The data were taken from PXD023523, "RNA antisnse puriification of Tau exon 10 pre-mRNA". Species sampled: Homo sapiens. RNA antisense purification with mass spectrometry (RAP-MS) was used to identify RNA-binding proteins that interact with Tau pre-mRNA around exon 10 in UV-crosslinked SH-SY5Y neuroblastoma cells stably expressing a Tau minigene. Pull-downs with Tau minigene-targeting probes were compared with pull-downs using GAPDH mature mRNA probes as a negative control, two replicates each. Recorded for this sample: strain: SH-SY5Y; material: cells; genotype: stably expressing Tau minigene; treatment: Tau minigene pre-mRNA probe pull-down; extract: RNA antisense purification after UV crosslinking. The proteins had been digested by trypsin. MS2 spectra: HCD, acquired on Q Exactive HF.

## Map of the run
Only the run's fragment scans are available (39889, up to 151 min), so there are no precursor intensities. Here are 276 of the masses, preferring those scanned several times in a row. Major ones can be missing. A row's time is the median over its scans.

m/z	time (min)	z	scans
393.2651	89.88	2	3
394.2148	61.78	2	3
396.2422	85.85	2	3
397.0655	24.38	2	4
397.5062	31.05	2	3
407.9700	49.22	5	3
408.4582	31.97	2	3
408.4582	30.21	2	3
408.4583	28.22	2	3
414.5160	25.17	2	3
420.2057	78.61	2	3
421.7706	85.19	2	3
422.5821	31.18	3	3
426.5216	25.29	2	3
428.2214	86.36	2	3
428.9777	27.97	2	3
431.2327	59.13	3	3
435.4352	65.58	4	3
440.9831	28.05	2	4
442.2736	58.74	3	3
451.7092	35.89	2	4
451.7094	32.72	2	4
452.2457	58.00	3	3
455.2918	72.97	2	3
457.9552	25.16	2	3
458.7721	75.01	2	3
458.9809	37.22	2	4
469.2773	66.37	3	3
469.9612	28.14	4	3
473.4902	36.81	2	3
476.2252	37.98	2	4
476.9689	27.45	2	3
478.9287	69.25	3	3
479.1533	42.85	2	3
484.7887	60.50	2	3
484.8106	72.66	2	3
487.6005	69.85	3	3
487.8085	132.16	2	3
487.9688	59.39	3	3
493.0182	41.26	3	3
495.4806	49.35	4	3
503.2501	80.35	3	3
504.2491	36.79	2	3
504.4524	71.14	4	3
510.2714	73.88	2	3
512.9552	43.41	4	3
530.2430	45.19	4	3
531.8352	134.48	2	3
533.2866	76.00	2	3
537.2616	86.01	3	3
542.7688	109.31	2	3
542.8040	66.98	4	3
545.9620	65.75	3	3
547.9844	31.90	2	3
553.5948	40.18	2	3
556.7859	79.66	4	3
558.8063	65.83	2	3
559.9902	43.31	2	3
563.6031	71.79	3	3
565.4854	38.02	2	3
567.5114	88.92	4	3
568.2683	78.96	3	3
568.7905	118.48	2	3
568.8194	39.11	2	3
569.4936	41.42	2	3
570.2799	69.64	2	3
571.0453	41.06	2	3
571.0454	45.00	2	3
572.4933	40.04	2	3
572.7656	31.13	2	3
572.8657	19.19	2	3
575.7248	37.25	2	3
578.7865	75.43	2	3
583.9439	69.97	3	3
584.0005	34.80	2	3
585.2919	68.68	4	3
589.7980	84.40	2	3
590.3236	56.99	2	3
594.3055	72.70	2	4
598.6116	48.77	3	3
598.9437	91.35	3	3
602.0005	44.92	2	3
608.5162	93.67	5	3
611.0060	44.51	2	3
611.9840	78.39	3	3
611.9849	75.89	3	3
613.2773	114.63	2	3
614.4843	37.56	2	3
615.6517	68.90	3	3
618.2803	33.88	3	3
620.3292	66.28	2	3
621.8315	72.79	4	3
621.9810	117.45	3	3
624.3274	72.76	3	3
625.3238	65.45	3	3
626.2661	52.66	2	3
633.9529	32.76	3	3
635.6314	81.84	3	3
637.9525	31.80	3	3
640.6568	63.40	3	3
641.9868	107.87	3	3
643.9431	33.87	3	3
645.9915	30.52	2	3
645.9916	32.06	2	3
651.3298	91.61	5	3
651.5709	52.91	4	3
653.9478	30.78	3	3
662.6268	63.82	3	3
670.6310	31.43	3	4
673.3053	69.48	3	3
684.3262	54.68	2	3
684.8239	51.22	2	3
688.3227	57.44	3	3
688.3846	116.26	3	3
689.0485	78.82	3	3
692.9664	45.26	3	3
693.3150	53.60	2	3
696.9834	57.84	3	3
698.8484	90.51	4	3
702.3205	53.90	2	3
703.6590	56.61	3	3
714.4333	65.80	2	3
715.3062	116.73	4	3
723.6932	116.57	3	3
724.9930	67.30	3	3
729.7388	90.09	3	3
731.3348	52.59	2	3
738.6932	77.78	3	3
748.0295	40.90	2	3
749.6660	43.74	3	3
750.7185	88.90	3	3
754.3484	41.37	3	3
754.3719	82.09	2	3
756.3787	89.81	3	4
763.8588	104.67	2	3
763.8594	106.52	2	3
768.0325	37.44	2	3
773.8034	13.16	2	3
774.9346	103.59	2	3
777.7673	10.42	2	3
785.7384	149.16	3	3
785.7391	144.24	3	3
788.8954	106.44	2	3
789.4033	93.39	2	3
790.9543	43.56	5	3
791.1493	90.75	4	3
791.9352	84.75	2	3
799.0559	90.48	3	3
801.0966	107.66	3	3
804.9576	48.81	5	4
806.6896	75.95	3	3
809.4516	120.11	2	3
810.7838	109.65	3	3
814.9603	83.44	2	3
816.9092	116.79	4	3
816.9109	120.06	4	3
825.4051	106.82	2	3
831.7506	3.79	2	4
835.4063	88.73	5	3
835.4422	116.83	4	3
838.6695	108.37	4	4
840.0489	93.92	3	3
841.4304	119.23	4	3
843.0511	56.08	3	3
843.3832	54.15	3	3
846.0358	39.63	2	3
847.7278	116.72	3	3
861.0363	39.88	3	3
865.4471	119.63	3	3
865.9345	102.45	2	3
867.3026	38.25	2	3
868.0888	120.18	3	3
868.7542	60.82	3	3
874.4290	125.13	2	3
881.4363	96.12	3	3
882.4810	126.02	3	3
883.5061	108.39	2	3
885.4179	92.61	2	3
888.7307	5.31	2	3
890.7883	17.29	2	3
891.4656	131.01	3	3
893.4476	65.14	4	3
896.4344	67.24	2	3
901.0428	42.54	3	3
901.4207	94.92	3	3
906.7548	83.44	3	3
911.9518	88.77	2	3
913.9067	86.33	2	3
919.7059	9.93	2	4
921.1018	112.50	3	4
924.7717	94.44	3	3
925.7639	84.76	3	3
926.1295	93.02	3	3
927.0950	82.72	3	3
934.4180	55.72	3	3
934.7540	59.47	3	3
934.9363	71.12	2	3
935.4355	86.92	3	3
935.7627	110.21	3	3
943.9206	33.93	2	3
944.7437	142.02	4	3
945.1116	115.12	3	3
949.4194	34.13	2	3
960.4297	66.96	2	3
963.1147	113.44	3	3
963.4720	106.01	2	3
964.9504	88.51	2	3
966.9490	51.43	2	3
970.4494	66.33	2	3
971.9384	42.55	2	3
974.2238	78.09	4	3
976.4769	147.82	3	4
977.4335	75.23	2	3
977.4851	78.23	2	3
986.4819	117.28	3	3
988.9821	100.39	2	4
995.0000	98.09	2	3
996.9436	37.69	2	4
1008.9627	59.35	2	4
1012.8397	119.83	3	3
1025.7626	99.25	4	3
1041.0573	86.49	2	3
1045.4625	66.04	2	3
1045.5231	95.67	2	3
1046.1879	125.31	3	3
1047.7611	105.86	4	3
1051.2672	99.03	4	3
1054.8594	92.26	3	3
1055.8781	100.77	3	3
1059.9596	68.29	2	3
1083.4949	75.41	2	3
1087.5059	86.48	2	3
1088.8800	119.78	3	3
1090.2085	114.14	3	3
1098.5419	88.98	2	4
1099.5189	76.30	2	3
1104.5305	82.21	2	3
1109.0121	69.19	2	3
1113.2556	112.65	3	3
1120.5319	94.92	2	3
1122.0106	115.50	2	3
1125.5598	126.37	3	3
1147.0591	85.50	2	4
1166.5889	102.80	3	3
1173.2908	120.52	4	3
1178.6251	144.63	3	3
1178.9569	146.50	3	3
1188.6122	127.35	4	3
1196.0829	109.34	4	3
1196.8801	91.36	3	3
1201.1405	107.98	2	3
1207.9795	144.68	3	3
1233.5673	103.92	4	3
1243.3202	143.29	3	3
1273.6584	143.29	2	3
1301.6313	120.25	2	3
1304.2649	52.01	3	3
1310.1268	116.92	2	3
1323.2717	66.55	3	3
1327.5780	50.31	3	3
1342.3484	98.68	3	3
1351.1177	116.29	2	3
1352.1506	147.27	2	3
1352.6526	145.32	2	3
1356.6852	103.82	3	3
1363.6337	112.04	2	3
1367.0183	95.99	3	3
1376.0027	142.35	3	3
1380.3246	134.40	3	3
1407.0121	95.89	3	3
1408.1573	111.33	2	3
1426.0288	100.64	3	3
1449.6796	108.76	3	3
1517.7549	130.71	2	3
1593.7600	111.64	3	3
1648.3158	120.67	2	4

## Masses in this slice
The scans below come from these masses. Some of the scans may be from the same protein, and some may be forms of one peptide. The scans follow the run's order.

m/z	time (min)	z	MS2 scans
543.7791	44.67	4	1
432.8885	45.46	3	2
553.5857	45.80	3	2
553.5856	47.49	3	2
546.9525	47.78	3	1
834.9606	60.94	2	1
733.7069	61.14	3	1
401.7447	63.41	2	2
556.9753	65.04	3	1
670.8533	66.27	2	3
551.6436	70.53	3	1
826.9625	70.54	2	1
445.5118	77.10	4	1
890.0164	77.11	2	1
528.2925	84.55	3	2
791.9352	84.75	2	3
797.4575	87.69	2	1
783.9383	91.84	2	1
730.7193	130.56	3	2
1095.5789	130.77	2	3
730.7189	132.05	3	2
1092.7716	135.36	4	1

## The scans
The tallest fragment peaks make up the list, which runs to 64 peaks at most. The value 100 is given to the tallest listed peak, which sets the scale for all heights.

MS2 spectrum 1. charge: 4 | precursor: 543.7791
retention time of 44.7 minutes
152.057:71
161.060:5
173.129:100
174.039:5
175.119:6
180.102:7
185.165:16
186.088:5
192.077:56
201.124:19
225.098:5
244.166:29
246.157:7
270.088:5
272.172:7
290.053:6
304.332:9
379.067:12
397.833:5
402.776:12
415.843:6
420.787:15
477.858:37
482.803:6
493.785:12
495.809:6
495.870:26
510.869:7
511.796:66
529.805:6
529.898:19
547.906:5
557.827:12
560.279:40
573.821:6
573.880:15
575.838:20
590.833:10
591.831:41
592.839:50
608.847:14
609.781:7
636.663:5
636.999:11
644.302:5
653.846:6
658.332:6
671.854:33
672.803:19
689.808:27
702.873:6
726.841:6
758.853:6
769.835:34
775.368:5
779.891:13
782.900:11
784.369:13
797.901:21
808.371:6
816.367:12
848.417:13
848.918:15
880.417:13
Putative peptide: SILVKDTQAMKEM(diox)HFHPK [unlikely]; alternatively SILVKDTQAM(diox)KEMHFHPK [unlikely]
Protein: Pyruvate carboxylase, mitochondrial (PC, P11498), if the peptide is right
Marked peaks, taking the likeliest candidate: 244.166: y2 | 644.302: y10^2 | 758.853: y12^2 | 816.367: y13^2 | 880.417: y14^2 | 201.124: b2 | 173.129: a2

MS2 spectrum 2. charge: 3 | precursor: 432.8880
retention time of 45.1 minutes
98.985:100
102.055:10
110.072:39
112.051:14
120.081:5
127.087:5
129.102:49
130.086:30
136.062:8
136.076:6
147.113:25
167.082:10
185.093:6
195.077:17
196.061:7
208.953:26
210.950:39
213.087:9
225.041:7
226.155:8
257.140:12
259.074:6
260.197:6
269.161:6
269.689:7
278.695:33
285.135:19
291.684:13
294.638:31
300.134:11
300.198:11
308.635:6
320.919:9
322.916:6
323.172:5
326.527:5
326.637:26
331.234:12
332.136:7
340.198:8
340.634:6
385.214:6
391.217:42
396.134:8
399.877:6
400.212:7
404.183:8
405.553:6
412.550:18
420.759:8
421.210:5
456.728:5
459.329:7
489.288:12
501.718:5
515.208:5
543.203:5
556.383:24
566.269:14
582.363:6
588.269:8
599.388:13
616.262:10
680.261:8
Putative peptide: no peptide assigned

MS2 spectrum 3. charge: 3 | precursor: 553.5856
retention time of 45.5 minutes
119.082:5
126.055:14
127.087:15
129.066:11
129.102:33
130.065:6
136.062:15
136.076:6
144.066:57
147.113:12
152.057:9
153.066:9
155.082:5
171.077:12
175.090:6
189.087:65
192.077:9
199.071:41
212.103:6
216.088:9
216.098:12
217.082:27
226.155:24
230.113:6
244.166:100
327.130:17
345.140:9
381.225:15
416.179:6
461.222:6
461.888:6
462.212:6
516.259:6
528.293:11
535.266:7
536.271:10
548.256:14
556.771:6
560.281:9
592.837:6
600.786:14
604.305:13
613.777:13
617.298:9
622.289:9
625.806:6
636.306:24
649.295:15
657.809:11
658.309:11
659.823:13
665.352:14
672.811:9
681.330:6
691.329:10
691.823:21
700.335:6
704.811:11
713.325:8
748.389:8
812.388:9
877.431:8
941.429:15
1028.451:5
Putative peptide: DTQAMK(carb)EM(ox)HFHPK [probable]
Protein: Pyruvate carboxylase, mitochondrial (PC, P11498)
Marked peaks: 147.113: y1 | 244.166: y2 | 381.225: y3 | 528.293: y4 | 665.352: y5 | 812.388: y6 | 941.429: y7 | 556.771: y8^2 | 622.289: y9^2 | 657.809: y10^2 | 217.082: b2 | 345.140: b3 | 416.179: b4 | 129.102: y1-H2O | 226.155: y2-H2O | 748.389: y6-CH4SO | 877.431: y7-CH4SO | 462.212: y7-H2O^2 | 548.256: y8-NH3^2 | 613.777: y9-NH3^2 | 625.806: y10-CH4SO^2 | 649.295: y10-NH3^2 | 713.325: y11-NH3^2 | 199.071: b2-H2O | 327.130: b3-H2O | 189.087: a2 | 212.103: int(TQ-H2O) | 230.113: int(TQ) | 658.309: y10^2 M+1

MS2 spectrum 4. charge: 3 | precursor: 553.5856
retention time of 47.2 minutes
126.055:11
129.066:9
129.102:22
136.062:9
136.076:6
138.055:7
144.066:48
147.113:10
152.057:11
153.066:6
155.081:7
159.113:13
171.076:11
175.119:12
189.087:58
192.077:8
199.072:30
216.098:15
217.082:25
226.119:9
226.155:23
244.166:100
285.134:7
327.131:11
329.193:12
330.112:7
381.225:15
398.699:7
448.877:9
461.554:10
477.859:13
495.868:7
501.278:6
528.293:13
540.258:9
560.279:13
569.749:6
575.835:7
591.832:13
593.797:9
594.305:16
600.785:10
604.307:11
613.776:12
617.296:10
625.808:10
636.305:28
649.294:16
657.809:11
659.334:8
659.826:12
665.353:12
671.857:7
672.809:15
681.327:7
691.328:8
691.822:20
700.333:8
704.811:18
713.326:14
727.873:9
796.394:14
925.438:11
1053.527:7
Putative peptide: no reliable match

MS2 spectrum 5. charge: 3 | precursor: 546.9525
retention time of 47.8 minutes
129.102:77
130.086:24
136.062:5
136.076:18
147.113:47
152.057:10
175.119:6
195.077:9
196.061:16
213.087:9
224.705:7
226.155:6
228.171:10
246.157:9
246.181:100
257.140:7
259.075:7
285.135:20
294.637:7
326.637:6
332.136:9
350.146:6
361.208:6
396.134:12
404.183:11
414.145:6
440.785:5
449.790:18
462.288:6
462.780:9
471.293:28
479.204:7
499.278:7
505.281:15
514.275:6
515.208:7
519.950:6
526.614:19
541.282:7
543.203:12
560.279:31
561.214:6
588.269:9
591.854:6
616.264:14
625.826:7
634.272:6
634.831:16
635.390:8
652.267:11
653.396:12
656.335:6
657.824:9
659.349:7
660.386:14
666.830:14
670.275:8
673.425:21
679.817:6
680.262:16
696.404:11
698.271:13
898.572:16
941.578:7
Putative peptide: EM(ox)HFHPK(carb)ALKDVK [probable]
Protein: Pyruvate carboxylase, mitochondrial (PC, P11498)
Marked peaks: 147.113: y1 | 246.181: y2 | 361.208: y3 | 673.425: y6 | 941.578: y8 | 471.293: y8^2 | 414.145: b3 | 561.214: b4 | 698.271: b5 | 129.102: y1-H2O | 130.086: y1-NH3 | 228.171: y2-H2O | 462.288: y8-H2O^2 | 462.780: y8-NH3^2 | 213.087: b2-CH4SO | 259.075: b2-H2O | 350.146: b3-CH4SO | 396.134: b3-H2O | 543.203: b4-H2O | 634.272: b5-CH4SO | 680.262: b5-H2O | 670.275: a5 | 541.282: parent-NH3^3 | 696.404: int(PK(carb)ALKD)

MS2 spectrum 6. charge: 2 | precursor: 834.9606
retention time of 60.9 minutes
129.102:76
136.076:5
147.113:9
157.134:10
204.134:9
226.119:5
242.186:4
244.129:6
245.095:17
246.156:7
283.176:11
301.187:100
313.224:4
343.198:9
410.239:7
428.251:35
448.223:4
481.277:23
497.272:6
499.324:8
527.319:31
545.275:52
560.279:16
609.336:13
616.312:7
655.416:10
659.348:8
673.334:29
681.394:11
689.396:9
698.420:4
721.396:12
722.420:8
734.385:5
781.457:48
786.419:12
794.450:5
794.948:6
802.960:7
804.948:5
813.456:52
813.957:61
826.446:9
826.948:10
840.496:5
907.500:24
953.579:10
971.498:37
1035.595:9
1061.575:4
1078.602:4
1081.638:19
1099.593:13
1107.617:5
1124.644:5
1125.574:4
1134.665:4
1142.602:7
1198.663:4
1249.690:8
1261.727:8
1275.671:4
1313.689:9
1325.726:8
Putative peptide: ALKDVK(carb)GQIGAPM(ox)PGK [probable]
Protein: Pyruvate carboxylase, mitochondrial (PC, P11498)
Marked peaks: 147.113: y1 | 204.134: y2 | 301.187: y3 | 448.223: y4 | 545.275: y5 | 616.312: y6 | 673.334: y7 | 786.419: y8 | 971.498: y10 | 1142.602: y11 | 313.224: b3 | 428.251: b4 | 527.319: b5 | 698.420: b6 | 1124.644: b11 | 129.102: y1-H2O | 283.176: y3-H2O | 481.277: y5-CH4SO | 609.336: y7-CH4SO | 722.420: y8-CH4SO | 907.500: y10-CH4SO | 1078.602: y11-CH4SO | 1125.574: y11-NH3 | 734.385: y14-NH3^2 | 410.239: b4-H2O | 681.394: b6-NH3 | 1035.595: b10-H2O | 1107.617: b11-NH3 | 157.134: a2 | 499.324: a5 | 802.960: parent-CH4SO^2 | 826.446: parent-NH3^2 | 226.119: int(GAP) | 242.186: int(LK) | 244.129: int(KD) | 245.095: int(PM(ox)) | 343.198: int(KDV) | 826.948: parent-NH3^2 M+1

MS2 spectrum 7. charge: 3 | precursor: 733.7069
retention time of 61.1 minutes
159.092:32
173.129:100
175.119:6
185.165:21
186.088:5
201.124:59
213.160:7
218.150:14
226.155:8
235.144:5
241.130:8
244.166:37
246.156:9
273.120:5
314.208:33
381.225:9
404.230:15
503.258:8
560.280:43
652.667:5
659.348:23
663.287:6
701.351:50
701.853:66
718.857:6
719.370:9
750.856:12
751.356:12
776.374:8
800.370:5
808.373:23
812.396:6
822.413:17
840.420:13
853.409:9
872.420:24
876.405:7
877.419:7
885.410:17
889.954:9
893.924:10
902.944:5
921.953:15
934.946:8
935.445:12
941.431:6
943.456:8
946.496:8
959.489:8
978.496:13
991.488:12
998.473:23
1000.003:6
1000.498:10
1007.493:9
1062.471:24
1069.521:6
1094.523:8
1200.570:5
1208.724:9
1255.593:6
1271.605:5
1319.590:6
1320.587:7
Compared with scan 3, this peptide measures about 540.36 Da heavier. Shared peaks include scan 3's y2, y3, y6 and y7.
Putative peptide: SILVK(carb)DTQAMKEM(ox)HFHPK [probable]
Protein: Pyruvate carboxylase, mitochondrial (PC, P11498)
Marked peaks: 244.166: y2 | 381.225: y3 | 812.396: y6 | 941.431: y7 | 1069.521: y8 | 1200.570: y9 | 1271.605: y10 | 750.856: y12^2 | 808.373: y13^2 | 893.924: y14^2 | 943.456: y15^2 | 1000.003: y16^2 | 201.124: b2 | 314.208: b3 | 226.155: y2-H2O | 718.857: y12-CH4SO^2 | 776.374: y13-CH4SO^2 | 885.410: y14-NH3^2 | 934.946: y15-NH3^2 | 991.488: y16-NH3^2 | 173.129: a2 | 751.356: y12^2 M+1 | 935.445: y15-NH3^2 M+1 | 1000.498: y16^2 M+1

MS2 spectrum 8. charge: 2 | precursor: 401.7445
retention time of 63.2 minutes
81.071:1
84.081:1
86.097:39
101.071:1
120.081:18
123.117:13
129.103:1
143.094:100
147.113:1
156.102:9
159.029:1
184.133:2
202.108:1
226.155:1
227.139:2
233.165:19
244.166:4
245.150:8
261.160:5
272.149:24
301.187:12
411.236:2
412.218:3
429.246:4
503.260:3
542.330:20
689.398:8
Putative peptide: LFLQGPK [confident]
Protein: Pyruvate carboxylase, mitochondrial (PC, P11498)
Marked peaks: 147.113: y1 | 244.166: y2 | 301.187: y3 | 429.246: y4 | 542.330: y5 | 689.398: y6 | 261.160: b2 | 129.103: y1-H2O | 226.155: y2-H2O | 227.139: y2-NH3 | 411.236: y4-H2O | 412.218: y4-NH3 | 233.165: a2 | 84.081: K-NH3 immonium | 86.097: L/I immonium | 101.071: Q immonium | 120.081: F immonium

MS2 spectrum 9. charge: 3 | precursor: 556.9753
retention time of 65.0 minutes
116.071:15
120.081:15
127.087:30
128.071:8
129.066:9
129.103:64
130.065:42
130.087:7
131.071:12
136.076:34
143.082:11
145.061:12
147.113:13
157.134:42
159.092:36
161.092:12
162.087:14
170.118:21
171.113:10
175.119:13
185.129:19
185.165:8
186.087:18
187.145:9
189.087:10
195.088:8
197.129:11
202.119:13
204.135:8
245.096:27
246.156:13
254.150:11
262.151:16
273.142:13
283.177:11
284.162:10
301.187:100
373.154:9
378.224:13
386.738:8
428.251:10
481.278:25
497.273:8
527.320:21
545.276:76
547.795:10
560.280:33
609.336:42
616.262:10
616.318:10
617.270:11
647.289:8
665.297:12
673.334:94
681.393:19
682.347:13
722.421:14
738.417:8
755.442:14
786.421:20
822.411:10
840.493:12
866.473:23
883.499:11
Putative peptide: no peptide assigned

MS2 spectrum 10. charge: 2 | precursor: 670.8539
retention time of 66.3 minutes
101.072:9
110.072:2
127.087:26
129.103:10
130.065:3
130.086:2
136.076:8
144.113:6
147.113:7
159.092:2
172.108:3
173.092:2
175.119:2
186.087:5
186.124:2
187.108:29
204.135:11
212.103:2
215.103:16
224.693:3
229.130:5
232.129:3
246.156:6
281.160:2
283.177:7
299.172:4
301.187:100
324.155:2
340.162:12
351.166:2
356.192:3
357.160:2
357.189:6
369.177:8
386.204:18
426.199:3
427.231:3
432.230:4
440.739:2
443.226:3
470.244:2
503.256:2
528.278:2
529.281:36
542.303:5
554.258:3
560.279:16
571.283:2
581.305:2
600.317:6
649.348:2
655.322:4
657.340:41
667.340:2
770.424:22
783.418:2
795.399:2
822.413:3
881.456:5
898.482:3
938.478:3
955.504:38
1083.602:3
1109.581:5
Against scan 6, the neutral mass is about 328.21 Da lighter. Recurring here: that scan's y1, y2 and y3.
Putative peptide: DVK(carb)GQIGAPMPGK [probable]
Protein: Pyruvate carboxylase, mitochondrial (PC, P11498)
Marked peaks: 147.113: y1 | 204.135: y2 | 301.187: y3 | 432.230: y4 | 529.281: y5 | 600.317: y6 | 657.340: y7 | 770.424: y8 | 898.482: y9 | 955.504: y10 | 215.103: b2 | 386.204: b3 | 443.226: b4 | 571.283: b5 | 129.103: y1-H2O | 130.086: y1-NH3 | 186.124: y2-H2O | 283.177: y3-H2O | 881.456: y9-NH3 | 938.478: y10-NH3 | 1109.581: y11-NH3 | 369.177: b3-NH3 | 426.199: b4-NH3 | 554.258: b5-NH3 | 667.340: b6-NH3 | 795.399: b8-NH3 | 560.279: b11-H2O^2 | 187.108: a2 | 186.087: int(GQ) | 229.130: int(K(carb)G) | 299.172: int(GQI) | 356.192: int(GQIG) | 357.160: int(GAPM) | 357.189: int(K(carb)GQ) | 101.072: Q immonium

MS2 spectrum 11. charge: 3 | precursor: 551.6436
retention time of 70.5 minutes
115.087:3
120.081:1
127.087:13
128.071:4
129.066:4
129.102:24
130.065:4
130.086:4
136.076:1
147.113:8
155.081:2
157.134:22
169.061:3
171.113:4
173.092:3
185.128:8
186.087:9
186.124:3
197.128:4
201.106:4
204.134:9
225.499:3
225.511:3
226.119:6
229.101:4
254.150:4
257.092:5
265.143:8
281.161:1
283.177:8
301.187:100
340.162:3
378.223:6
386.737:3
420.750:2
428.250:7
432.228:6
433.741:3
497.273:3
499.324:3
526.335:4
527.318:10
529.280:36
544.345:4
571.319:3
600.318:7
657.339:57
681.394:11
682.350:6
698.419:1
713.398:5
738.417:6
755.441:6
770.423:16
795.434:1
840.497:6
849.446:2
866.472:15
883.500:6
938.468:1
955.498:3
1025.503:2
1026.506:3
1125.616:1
Against scan 6, the neutral mass is about 16.00 Da lighter. Recurring here: that scan's b4, b5, b6, y1, y2 and y3. Shifted by that mass: that scan's y4 to 432.228, y5 to 529.280, y6 to 600.318, y7 to 657.339, y8 to 770.423.
Putative peptide: ALKDVK(carb)GQIGAPMPGK [probable]
Protein: Pyruvate carboxylase, mitochondrial (PC, P11498)
Marked peaks: 147.113: y1 | 204.134: y2 | 301.187: y3 | 432.228: y4 | 529.280: y5 | 265.143: y5^2 | 600.318: y6 | 657.339: y7 | 770.423: y8 | 955.498: y10 | 185.128: b2 | 428.250: b4 | 527.318: b5 | 698.419: b6 | 755.441: b7 | 378.223: b7^2 | 883.500: b8 | 129.102: y1-H2O | 130.086: y1-NH3 | 186.124: y2-H2O | 283.177: y3-H2O | 938.468: y10-NH3 | 681.394: b6-NH3 | 738.417: b7-NH3 | 866.472: b8-NH3 | 433.741: b8-NH3^2 | 157.134: a2 | 499.324: a5 | 127.087: int(PG-CO) | 129.066: int(GA) | 155.081: int(PG) | 171.113: int(IG) | 186.087: int(GQ) | 201.106: int(PM-CO) | 226.119: int(GAP) | 229.101: int(PM)

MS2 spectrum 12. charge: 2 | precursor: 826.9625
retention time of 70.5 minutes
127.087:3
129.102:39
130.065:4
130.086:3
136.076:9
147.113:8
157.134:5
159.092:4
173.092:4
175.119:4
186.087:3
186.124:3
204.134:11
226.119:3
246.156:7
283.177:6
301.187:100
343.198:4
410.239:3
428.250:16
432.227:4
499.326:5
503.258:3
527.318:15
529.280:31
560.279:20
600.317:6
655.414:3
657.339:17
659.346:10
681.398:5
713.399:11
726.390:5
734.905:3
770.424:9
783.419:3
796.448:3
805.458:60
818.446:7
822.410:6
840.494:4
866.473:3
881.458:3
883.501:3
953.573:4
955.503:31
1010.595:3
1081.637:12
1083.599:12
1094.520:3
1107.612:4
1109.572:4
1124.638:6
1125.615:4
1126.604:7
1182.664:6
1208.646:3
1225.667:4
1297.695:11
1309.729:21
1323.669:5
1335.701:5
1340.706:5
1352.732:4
Same neutral mass as scan 11, at another charge and at about the same time. Recurring here: that scan's y2, y3, y4, y5, y6, y7, y8 and y10.
Putative peptide: ALKDVK(carb)GQIGAPMPGK [probable]
Protein: Pyruvate carboxylase, mitochondrial (PC, P11498)
Marked peaks: 147.113: y1 | 204.134: y2 | 301.187: y3 | 432.227: y4 | 529.280: y5 | 600.317: y6 | 657.339: y7 | 770.424: y8 | 955.503: y10 | 1126.604: y11 | 1225.667: y12 | 1340.706: y13 | 734.905: y14^2 | 428.250: b4 | 527.318: b5 | 883.501: b8 | 1124.638: b11 | 1352.732: b13 | 129.102: y1-H2O | 130.086: y1-NH3 | 186.124: y2-H2O | 283.177: y3-H2O | 881.458: y9-NH3 | 1109.572: y11-NH3 | 1208.646: y12-NH3 | 1323.669: y13-NH3 | 726.390: y14-NH3^2 | 410.239: b4-H2O | 681.398: b6-NH3 | 866.473: b8-NH3 | 1107.612: b11-NH3 | 1335.701: b13-NH3 | 157.134: a2 | 499.326: a5 | 818.446: parent-NH3^2 | 186.087: int(GQ) | 226.119: int(GAP) | 343.198: int(KDV)

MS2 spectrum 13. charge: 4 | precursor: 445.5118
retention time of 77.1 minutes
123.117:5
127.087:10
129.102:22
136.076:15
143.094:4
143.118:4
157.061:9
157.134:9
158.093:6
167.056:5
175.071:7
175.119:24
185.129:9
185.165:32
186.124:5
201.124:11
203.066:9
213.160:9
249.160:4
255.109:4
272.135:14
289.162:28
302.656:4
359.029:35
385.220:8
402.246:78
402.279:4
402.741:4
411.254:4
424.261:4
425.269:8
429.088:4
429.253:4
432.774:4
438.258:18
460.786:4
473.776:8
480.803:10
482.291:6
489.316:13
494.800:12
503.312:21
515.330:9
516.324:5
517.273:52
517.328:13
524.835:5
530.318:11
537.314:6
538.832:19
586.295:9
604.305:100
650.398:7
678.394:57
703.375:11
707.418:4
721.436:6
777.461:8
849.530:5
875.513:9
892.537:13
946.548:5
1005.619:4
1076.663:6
Putative peptide: GKTLHIK(carb)ALAVSDLNR [probable]
Protein: Pyruvate carboxylase, mitochondrial (PC, P11498)
Marked peaks: 175.119: y1 | 289.162: y2 | 402.246: y3 | 517.273: y4 | 604.305: y5 | 302.656: y5^2 | 703.375: y6 | 186.124: b2 | 537.314: b5 | 650.398: b6 | 411.254: b7^2 | 892.537: b8 | 1005.619: b9 | 503.312: b9^2 | 1076.663: b10 | 538.832: b10^2 | 158.093: y1-NH3 | 272.135: y2-NH3 | 385.220: y3-NH3 | 586.295: y5-H2O | 402.741: b7-NH3^2 | 875.513: b8-NH3 | 438.258: b8-NH3^2 | 494.800: b9-NH3^2 | 530.318: b10-NH3^2 | 157.134: int(AL-CO) | 175.071: int(SD-CO) | 185.129: int(AL) | 203.066: int(SD)

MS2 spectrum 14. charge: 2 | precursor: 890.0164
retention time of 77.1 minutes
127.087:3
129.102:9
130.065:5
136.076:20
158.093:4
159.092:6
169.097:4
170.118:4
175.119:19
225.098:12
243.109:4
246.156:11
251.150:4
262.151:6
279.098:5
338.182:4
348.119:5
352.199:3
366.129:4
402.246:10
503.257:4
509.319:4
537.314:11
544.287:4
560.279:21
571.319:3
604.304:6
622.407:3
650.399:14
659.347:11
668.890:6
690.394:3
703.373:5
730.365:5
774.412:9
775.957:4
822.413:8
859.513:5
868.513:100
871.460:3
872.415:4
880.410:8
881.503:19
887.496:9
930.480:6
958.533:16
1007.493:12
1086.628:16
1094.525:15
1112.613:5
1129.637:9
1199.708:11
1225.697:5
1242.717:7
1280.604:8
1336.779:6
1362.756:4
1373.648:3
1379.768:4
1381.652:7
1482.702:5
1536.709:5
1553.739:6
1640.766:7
The same neutral mass as scan 13, at another charge and at about the same time. Shared peaks include scan 13's b5, b6, y1, y3, y5 and y6.
Putative peptide: GKTLHIK(carb)ALAVSDLNR [probable]
Protein: Pyruvate carboxylase, mitochondrial (PC, P11498)
Marked peaks: 175.119: y1 | 402.246: y3 | 604.304: y5 | 703.373: y6 | 774.412: y7 | 887.496: y8 | 958.533: y9 | 1129.637: y10 | 1242.717: y11 | 1379.768: y12 | 690.394: y12^2 | 537.314: b5 | 650.399: b6 | 158.093: y1-NH3 | 1112.613: y10-NH3 | 1225.697: y11-NH3 | 1362.756: y12-NH3 | 169.097: b2-NH3 | 509.319: a5 | 622.407: a6 | 881.503: parent-NH3^2 | 352.199: int(TLH)

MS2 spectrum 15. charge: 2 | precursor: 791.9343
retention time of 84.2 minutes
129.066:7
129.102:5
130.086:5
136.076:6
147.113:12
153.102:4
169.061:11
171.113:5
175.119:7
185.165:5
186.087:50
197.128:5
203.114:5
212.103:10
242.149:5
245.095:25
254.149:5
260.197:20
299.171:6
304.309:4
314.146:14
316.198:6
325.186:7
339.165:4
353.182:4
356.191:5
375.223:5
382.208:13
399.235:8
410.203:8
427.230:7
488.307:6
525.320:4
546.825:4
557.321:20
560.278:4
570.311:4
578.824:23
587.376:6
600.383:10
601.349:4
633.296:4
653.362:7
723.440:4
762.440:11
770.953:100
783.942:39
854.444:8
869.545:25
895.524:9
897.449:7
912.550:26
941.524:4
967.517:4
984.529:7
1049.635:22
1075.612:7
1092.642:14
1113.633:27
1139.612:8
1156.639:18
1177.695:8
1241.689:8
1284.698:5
Putative peptide: GQIGAPM(ox)PGK(carb)VIDIK [probable]
Protein: Pyruvate carboxylase, mitochondrial (PC, P11498)
Marked peaks: 147.113: y1 | 260.197: y2 | 375.223: y3 | 488.307: y4 | 587.376: y5 | 912.550: y8 | 1156.639: y10 | 578.824: y10^2 | 1284.698: y12 | 186.087: b2 | 299.171: b3 | 356.191: b4 | 427.230: b5 | 129.102: y1-H2O | 130.086: y1-NH3 | 895.524: y8-NH3 | 1092.642: y10-CH4SO | 1139.612: y10-NH3 | 546.825: y10-CH4SO^2 | 570.311: y10-NH3^2 | 169.061: b2-NH3 | 339.165: b4-NH3 | 410.203: b5-NH3 | 399.235: a5 | 242.149: int(IGA) | 653.362: int(PGK(carb)VID)

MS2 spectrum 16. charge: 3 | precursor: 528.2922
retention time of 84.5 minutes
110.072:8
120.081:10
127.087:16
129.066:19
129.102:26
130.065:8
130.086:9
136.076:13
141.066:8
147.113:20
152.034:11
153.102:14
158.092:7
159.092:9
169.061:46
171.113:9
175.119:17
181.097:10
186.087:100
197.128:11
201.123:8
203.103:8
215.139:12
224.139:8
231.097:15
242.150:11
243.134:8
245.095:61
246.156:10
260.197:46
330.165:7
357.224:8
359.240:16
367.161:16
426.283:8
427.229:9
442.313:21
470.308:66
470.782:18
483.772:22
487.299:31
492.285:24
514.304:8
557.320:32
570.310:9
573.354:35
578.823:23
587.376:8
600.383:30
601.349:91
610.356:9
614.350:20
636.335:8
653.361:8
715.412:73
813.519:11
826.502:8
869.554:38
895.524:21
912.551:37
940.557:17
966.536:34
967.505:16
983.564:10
Same neutral mass as scan 15, at another charge and at about the same time. Recurring here: scan 15's b2, b5, y1, y2, y5, y8 and y10^2.
Putative peptide: GQIGAPM(ox)PGK(carb)VIDIK [likely]
Protein: Pyruvate carboxylase, mitochondrial (PC, P11498), if the peptide is right
Marked peaks: 147.113: y1 | 260.197: y2 | 587.376: y5 | 912.551: y8 | 578.823: y10^2 | 186.087: b2 | 427.229: b5 | 129.102: y1-H2O | 130.086: y1-NH3 | 895.524: y8-NH3 | 570.310: y10-NH3^2 | 169.061: b2-NH3 | 158.092: a2 | 242.150: int(IGA) | 653.361: int(PGK(carb)VID)

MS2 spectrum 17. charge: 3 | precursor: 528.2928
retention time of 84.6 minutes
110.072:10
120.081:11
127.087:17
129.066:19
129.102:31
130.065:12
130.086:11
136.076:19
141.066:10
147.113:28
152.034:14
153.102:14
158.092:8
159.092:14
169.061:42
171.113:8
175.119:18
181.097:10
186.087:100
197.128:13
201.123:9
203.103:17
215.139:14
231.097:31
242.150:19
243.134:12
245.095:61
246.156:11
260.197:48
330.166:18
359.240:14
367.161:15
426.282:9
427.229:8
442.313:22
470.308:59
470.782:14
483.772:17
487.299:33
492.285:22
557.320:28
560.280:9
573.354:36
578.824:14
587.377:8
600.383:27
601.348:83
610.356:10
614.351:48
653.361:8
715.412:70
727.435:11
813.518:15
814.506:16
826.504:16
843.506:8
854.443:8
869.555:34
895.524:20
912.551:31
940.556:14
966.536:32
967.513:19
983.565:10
The same neutral mass as scan 15, at another charge and at about the same time. The peaks in common include that scan's b2, b5, y1, y2, y5, y8 and y10^2.
Putative peptide: GQIGAPM(ox)PGK(carb)VIDIK [likely]
Protein: Pyruvate carboxylase, mitochondrial (PC, P11498), if the peptide is right
Marked peaks: 147.113: y1 | 260.197: y2 | 587.377: y5 | 912.551: y8 | 578.824: y10^2 | 186.087: b2 | 427.229: b5 | 129.102: y1-H2O | 130.086: y1-NH3 | 895.524: y8-NH3 | 169.061: b2-NH3 | 158.092: a2 | 242.150: int(IGA) | 653.361: int(PGK(carb)VID)

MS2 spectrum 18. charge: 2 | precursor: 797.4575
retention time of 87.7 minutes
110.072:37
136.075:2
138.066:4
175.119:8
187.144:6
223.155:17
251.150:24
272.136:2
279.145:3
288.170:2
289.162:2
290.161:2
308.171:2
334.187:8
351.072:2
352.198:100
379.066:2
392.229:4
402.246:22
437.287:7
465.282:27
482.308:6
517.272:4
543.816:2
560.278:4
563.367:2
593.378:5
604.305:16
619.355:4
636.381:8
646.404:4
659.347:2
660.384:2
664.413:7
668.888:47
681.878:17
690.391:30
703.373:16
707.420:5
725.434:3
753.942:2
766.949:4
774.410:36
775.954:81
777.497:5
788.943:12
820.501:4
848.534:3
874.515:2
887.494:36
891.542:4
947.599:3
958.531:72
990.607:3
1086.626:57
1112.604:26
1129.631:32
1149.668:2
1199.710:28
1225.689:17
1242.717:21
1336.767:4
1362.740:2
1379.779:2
Compared with scan 13, this peptide measures about 185.12 Da lighter. Recurring here: that scan's y1, y2, y3, y4, y5 and y6. Moved by the same mass: that scan's b5 to 352.198 (b3 here), b6 to 465.282 (b4 here), b8 to 707.420 (b6 here), b9 to 820.501 (b7 here), b10 to 891.542 (b8 here).
Putative peptide: TLHIK(carb)ALAVSDLNR [probable]
Protein: Pyruvate carboxylase, mitochondrial (PC, P11498)
Marked peaks: 175.119: y1 | 289.162: y2 | 402.246: y3 | 517.272: y4 | 604.305: y5 | 703.373: y6 | 774.410: y7 | 887.494: y8 | 958.531: y9 | 1129.631: y10 | 1242.717: y11 | 1379.779: y12 | 690.391: y12^2 | 352.198: b3 | 465.282: b4 | 636.381: b5 | 707.420: b6 | 820.501: b7 | 891.542: b8 | 990.607: b9 | 272.136: y2-NH3 | 1112.604: y10-NH3 | 1225.689: y11-NH3 | 1362.740: y12-NH3 | 681.878: y12-NH3^2 | 334.187: b3-H2O | 619.355: b5-NH3 | 874.515: b8-NH3 | 187.144: a2 | 437.287: a4 | 788.943: parent-NH3^2 | 223.155: int(LH-CO) | 251.150: int(LH) | 110.072: H immonium

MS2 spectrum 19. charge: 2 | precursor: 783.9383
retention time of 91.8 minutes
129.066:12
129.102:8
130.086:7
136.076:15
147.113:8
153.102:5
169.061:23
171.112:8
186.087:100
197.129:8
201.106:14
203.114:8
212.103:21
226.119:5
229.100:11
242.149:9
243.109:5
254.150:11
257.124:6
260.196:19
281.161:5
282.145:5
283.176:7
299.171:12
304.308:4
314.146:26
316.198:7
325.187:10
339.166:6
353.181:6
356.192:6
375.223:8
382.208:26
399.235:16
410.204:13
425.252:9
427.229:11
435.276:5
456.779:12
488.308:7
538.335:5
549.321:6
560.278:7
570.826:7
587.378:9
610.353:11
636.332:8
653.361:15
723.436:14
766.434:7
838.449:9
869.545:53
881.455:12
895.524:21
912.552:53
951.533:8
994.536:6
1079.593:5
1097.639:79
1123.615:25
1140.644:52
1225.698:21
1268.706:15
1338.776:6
Against scan 15, this peptide measures about 15.99 Da lighter. Shared peaks include scan 15's b4, b5, y1, y2, y3, y4, y5 and y8. Moved by the same mass, divided by the ion's charge: scan 15's y10 to 1140.644, y10^2 to 570.826, y12 to 1268.706.
Putative peptide: GQIGAPMPGK(carb)VIDIK [probable]
Protein: Pyruvate carboxylase, mitochondrial (PC, P11498)
Marked peaks: 147.113: y1 | 260.196: y2 | 375.223: y3 | 488.308: y4 | 587.378: y5 | 912.552: y8 | 456.779: y8^2 | 1140.644: y10 | 570.826: y10^2 | 1268.706: y12 | 186.087: b2 | 299.171: b3 | 356.192: b4 | 427.229: b5 | 129.102: y1-H2O | 130.086: y1-NH3 | 895.524: y8-NH3 | 1123.615: y10-NH3 | 169.061: b2-NH3 | 281.161: b3-H2O | 282.145: b3-NH3 | 339.166: b4-NH3 | 410.204: b5-NH3 | 399.235: a5 | 129.066: int(GA) | 171.112: int(IG) | 201.106: int(PM-CO) | 226.119: int(GAP) | 229.100: int(PM) | 242.149: int(QI) | 425.252: int(PGK(carb)V) | 538.335: int(PGK(carb)VI) | 653.361: int(PGK(carb)VID)

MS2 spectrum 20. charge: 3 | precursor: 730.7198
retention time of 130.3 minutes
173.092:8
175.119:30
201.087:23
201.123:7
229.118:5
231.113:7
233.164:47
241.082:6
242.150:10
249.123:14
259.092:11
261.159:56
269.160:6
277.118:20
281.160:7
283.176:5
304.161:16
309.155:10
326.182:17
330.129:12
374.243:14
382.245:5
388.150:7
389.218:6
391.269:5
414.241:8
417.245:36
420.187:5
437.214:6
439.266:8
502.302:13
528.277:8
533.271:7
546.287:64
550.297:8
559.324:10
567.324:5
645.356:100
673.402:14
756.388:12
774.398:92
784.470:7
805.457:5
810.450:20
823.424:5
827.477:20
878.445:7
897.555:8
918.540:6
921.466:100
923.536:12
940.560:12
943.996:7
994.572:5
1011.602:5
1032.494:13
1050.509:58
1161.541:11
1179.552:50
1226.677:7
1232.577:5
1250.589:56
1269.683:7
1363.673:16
Putative peptide: unidentified

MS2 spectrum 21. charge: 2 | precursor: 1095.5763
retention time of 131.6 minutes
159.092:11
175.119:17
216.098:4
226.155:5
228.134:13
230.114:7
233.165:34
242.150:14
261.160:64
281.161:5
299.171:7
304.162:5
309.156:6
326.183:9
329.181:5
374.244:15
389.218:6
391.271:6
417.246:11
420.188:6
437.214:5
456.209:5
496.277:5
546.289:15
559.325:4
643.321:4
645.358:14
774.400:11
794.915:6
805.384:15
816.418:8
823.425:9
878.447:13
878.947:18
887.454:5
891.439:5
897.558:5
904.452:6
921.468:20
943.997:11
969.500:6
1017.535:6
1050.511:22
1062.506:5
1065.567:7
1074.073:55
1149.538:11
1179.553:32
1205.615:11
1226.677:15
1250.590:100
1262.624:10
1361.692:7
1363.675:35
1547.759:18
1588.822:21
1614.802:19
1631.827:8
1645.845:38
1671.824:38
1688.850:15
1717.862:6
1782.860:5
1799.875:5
Relative to scan 8, this peptide measures about 1387.66 Da heavier. Recurring here: scan 8's b2. Moved by the same mass: that scan's y2 to 1631.827 (y13 here), y3 to 1688.850 (y14 here).
Putative peptide: LFLQGPK(carb)IAEEFEVELER [probable]
Protein: Pyruvate carboxylase, mitochondrial (PC, P11498)
Marked peaks: 175.119: y1 | 304.162: y2 | 417.246: y3 | 546.289: y4 | 645.358: y5 | 774.400: y6 | 921.468: y7 | 1050.511: y8 | 1179.553: y9 | 1250.590: y10 | 1363.675: y11 | 1631.827: y13 | 816.418: y13^2 | 1688.850: y14 | 261.160: b2 | 374.244: b3 | 559.325: b5 | 887.454: b15^2 | 943.997: b16^2 | 1614.802: y13-NH3 | 1671.824: y14-NH3 | 1799.875: y15-NH3 | 878.447: b15-H2O^2 | 878.947: b15-NH3^2 | 233.165: a2 | 242.150: int(LQ) | 299.171: int(LQG) | 326.183: int(GPK(carb)) | 389.218: int(FLQ)

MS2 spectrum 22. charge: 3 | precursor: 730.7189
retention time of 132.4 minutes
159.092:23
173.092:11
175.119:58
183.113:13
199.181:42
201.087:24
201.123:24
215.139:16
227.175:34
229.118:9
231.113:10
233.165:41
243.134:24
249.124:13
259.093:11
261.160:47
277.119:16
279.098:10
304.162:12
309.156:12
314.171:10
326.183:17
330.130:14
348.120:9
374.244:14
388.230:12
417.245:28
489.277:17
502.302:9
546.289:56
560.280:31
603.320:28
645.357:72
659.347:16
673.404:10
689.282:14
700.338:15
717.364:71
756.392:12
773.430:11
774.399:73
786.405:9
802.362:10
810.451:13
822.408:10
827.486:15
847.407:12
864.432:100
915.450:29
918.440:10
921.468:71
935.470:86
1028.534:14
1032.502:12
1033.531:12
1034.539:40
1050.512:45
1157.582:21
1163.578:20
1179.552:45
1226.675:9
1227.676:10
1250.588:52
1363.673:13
Putative peptide: not identified

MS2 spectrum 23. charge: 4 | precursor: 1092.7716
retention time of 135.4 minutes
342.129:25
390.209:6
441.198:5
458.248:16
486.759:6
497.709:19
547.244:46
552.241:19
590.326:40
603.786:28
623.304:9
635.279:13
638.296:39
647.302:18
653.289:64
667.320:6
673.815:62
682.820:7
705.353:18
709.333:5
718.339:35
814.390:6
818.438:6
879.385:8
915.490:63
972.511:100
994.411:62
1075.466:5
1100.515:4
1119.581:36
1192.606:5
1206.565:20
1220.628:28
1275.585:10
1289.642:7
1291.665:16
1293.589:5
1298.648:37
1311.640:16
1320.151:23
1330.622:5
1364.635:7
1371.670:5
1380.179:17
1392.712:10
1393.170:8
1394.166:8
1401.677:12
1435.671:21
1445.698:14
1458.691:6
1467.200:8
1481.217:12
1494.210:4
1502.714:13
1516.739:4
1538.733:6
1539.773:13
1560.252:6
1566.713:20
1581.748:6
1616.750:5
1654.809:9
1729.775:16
Putative peptide: HGEEVTPEDVLSAAMYPDVFAHFK(carb)DFTATFGPLDSLNTR [likely]
Protein: Pyruvate carboxylase, mitochondrial (PC, P11498), if the peptide is right
Marked peaks: 390.209: y3 | 590.326: y5 | 705.353: y6 | 818.438: y7 | 915.490: y8 | 458.248: y8^2 | 972.511: y9 | 486.759: y9^2 | 1119.581: y10 | 1220.628: y11 | 1291.665: y12 | 1392.712: y13 | 1539.773: y14 | 1654.809: y15 | 1320.151: y23^2 | 1401.677: y24^2 | 1467.200: y25^2 | 1502.714: y26^2 | 1581.748: y28^2 | 552.241: b5 | 653.289: b6 | 879.385: b8 | 994.411: b9 | 497.709: b9^2 | 547.244: b10^2 | 1206.565: b11 | 603.786: b11^2 | 1293.589: b12 | 647.302: b12^2 | 1364.635: b13 | 682.820: b13^2 | 1435.671: b14 | 718.339: b14^2 | 1566.713: b15 | 1729.775: b16 | 1311.640: y23-NH3^2 | 1393.170: y24-NH3^2 | 1458.691: y25-NH3^2 | 1494.210: y26-NH3^2 | 635.279: b6-H2O | 1075.466: b10-H2O | 1275.585: b12-H2O | 638.296: b12-H2O^2 | 673.815: b13-H2O^2 | 709.333: b14-H2O^2 | 342.129: int(PED) | 441.198: int(PEDV) | 667.320: int(PDVFAH)

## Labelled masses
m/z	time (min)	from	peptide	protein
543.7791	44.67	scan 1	SILVKDTQAMKEM(diox)HFHPK (only a guess)	PC, if the peptide is right
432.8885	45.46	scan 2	unassigned	-
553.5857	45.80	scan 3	DTQAMK(carb)EM(ox)HFHPK	PC
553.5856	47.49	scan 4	unassigned	-
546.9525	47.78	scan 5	EM(ox)HFHPK(carb)ALKDVK	PC
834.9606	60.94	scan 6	ALKDVK(carb)GQIGAPM(ox)PGK	PC
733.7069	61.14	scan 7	SILVK(carb)DTQAMKEM(ox)HFHPK	PC
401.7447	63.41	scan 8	LFLQGPK	PC
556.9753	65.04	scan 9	unassigned	-
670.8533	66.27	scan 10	DVK(carb)GQIGAPMPGK	PC
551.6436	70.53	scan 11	ALKDVK(carb)GQIGAPMPGK	PC
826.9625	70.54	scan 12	ALKDVK(carb)GQIGAPMPGK	PC
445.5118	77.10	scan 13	GKTLHIK(carb)ALAVSDLNR	PC
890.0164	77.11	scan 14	GKTLHIK(carb)ALAVSDLNR	PC
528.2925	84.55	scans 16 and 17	GQIGAPM(ox)PGK(carb)VIDIK (uncertain)	PC, if the peptide is right
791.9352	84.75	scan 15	GQIGAPM(ox)PGK(carb)VIDIK	PC
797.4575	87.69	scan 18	TLHIK(carb)ALAVSDLNR	PC
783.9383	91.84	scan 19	GQIGAPMPGK(carb)VIDIK	PC
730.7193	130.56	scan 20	unassigned	-
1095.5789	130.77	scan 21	LFLQGPK(carb)IAEEFEVELER	PC
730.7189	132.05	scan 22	unassigned	-
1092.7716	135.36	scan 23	HGEEVTPEDVLSAAMYPDVFAHFK(carb)DFTATFGPLDSLNTR (uncertain)	PC, if the peptide is right

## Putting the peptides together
- Scans 3, 5, 6, 7, 8, 10, 11, 12, 13, 14, 15, 18, 19 and 21: 10 peptides of Pyruvate carboxylase, mitochondrial (PC, P11498). These scans cover residues 1037-1070 and 1086-1124 of its 1178 residues. Scans 1, 16, 17 and 23 may belong here too.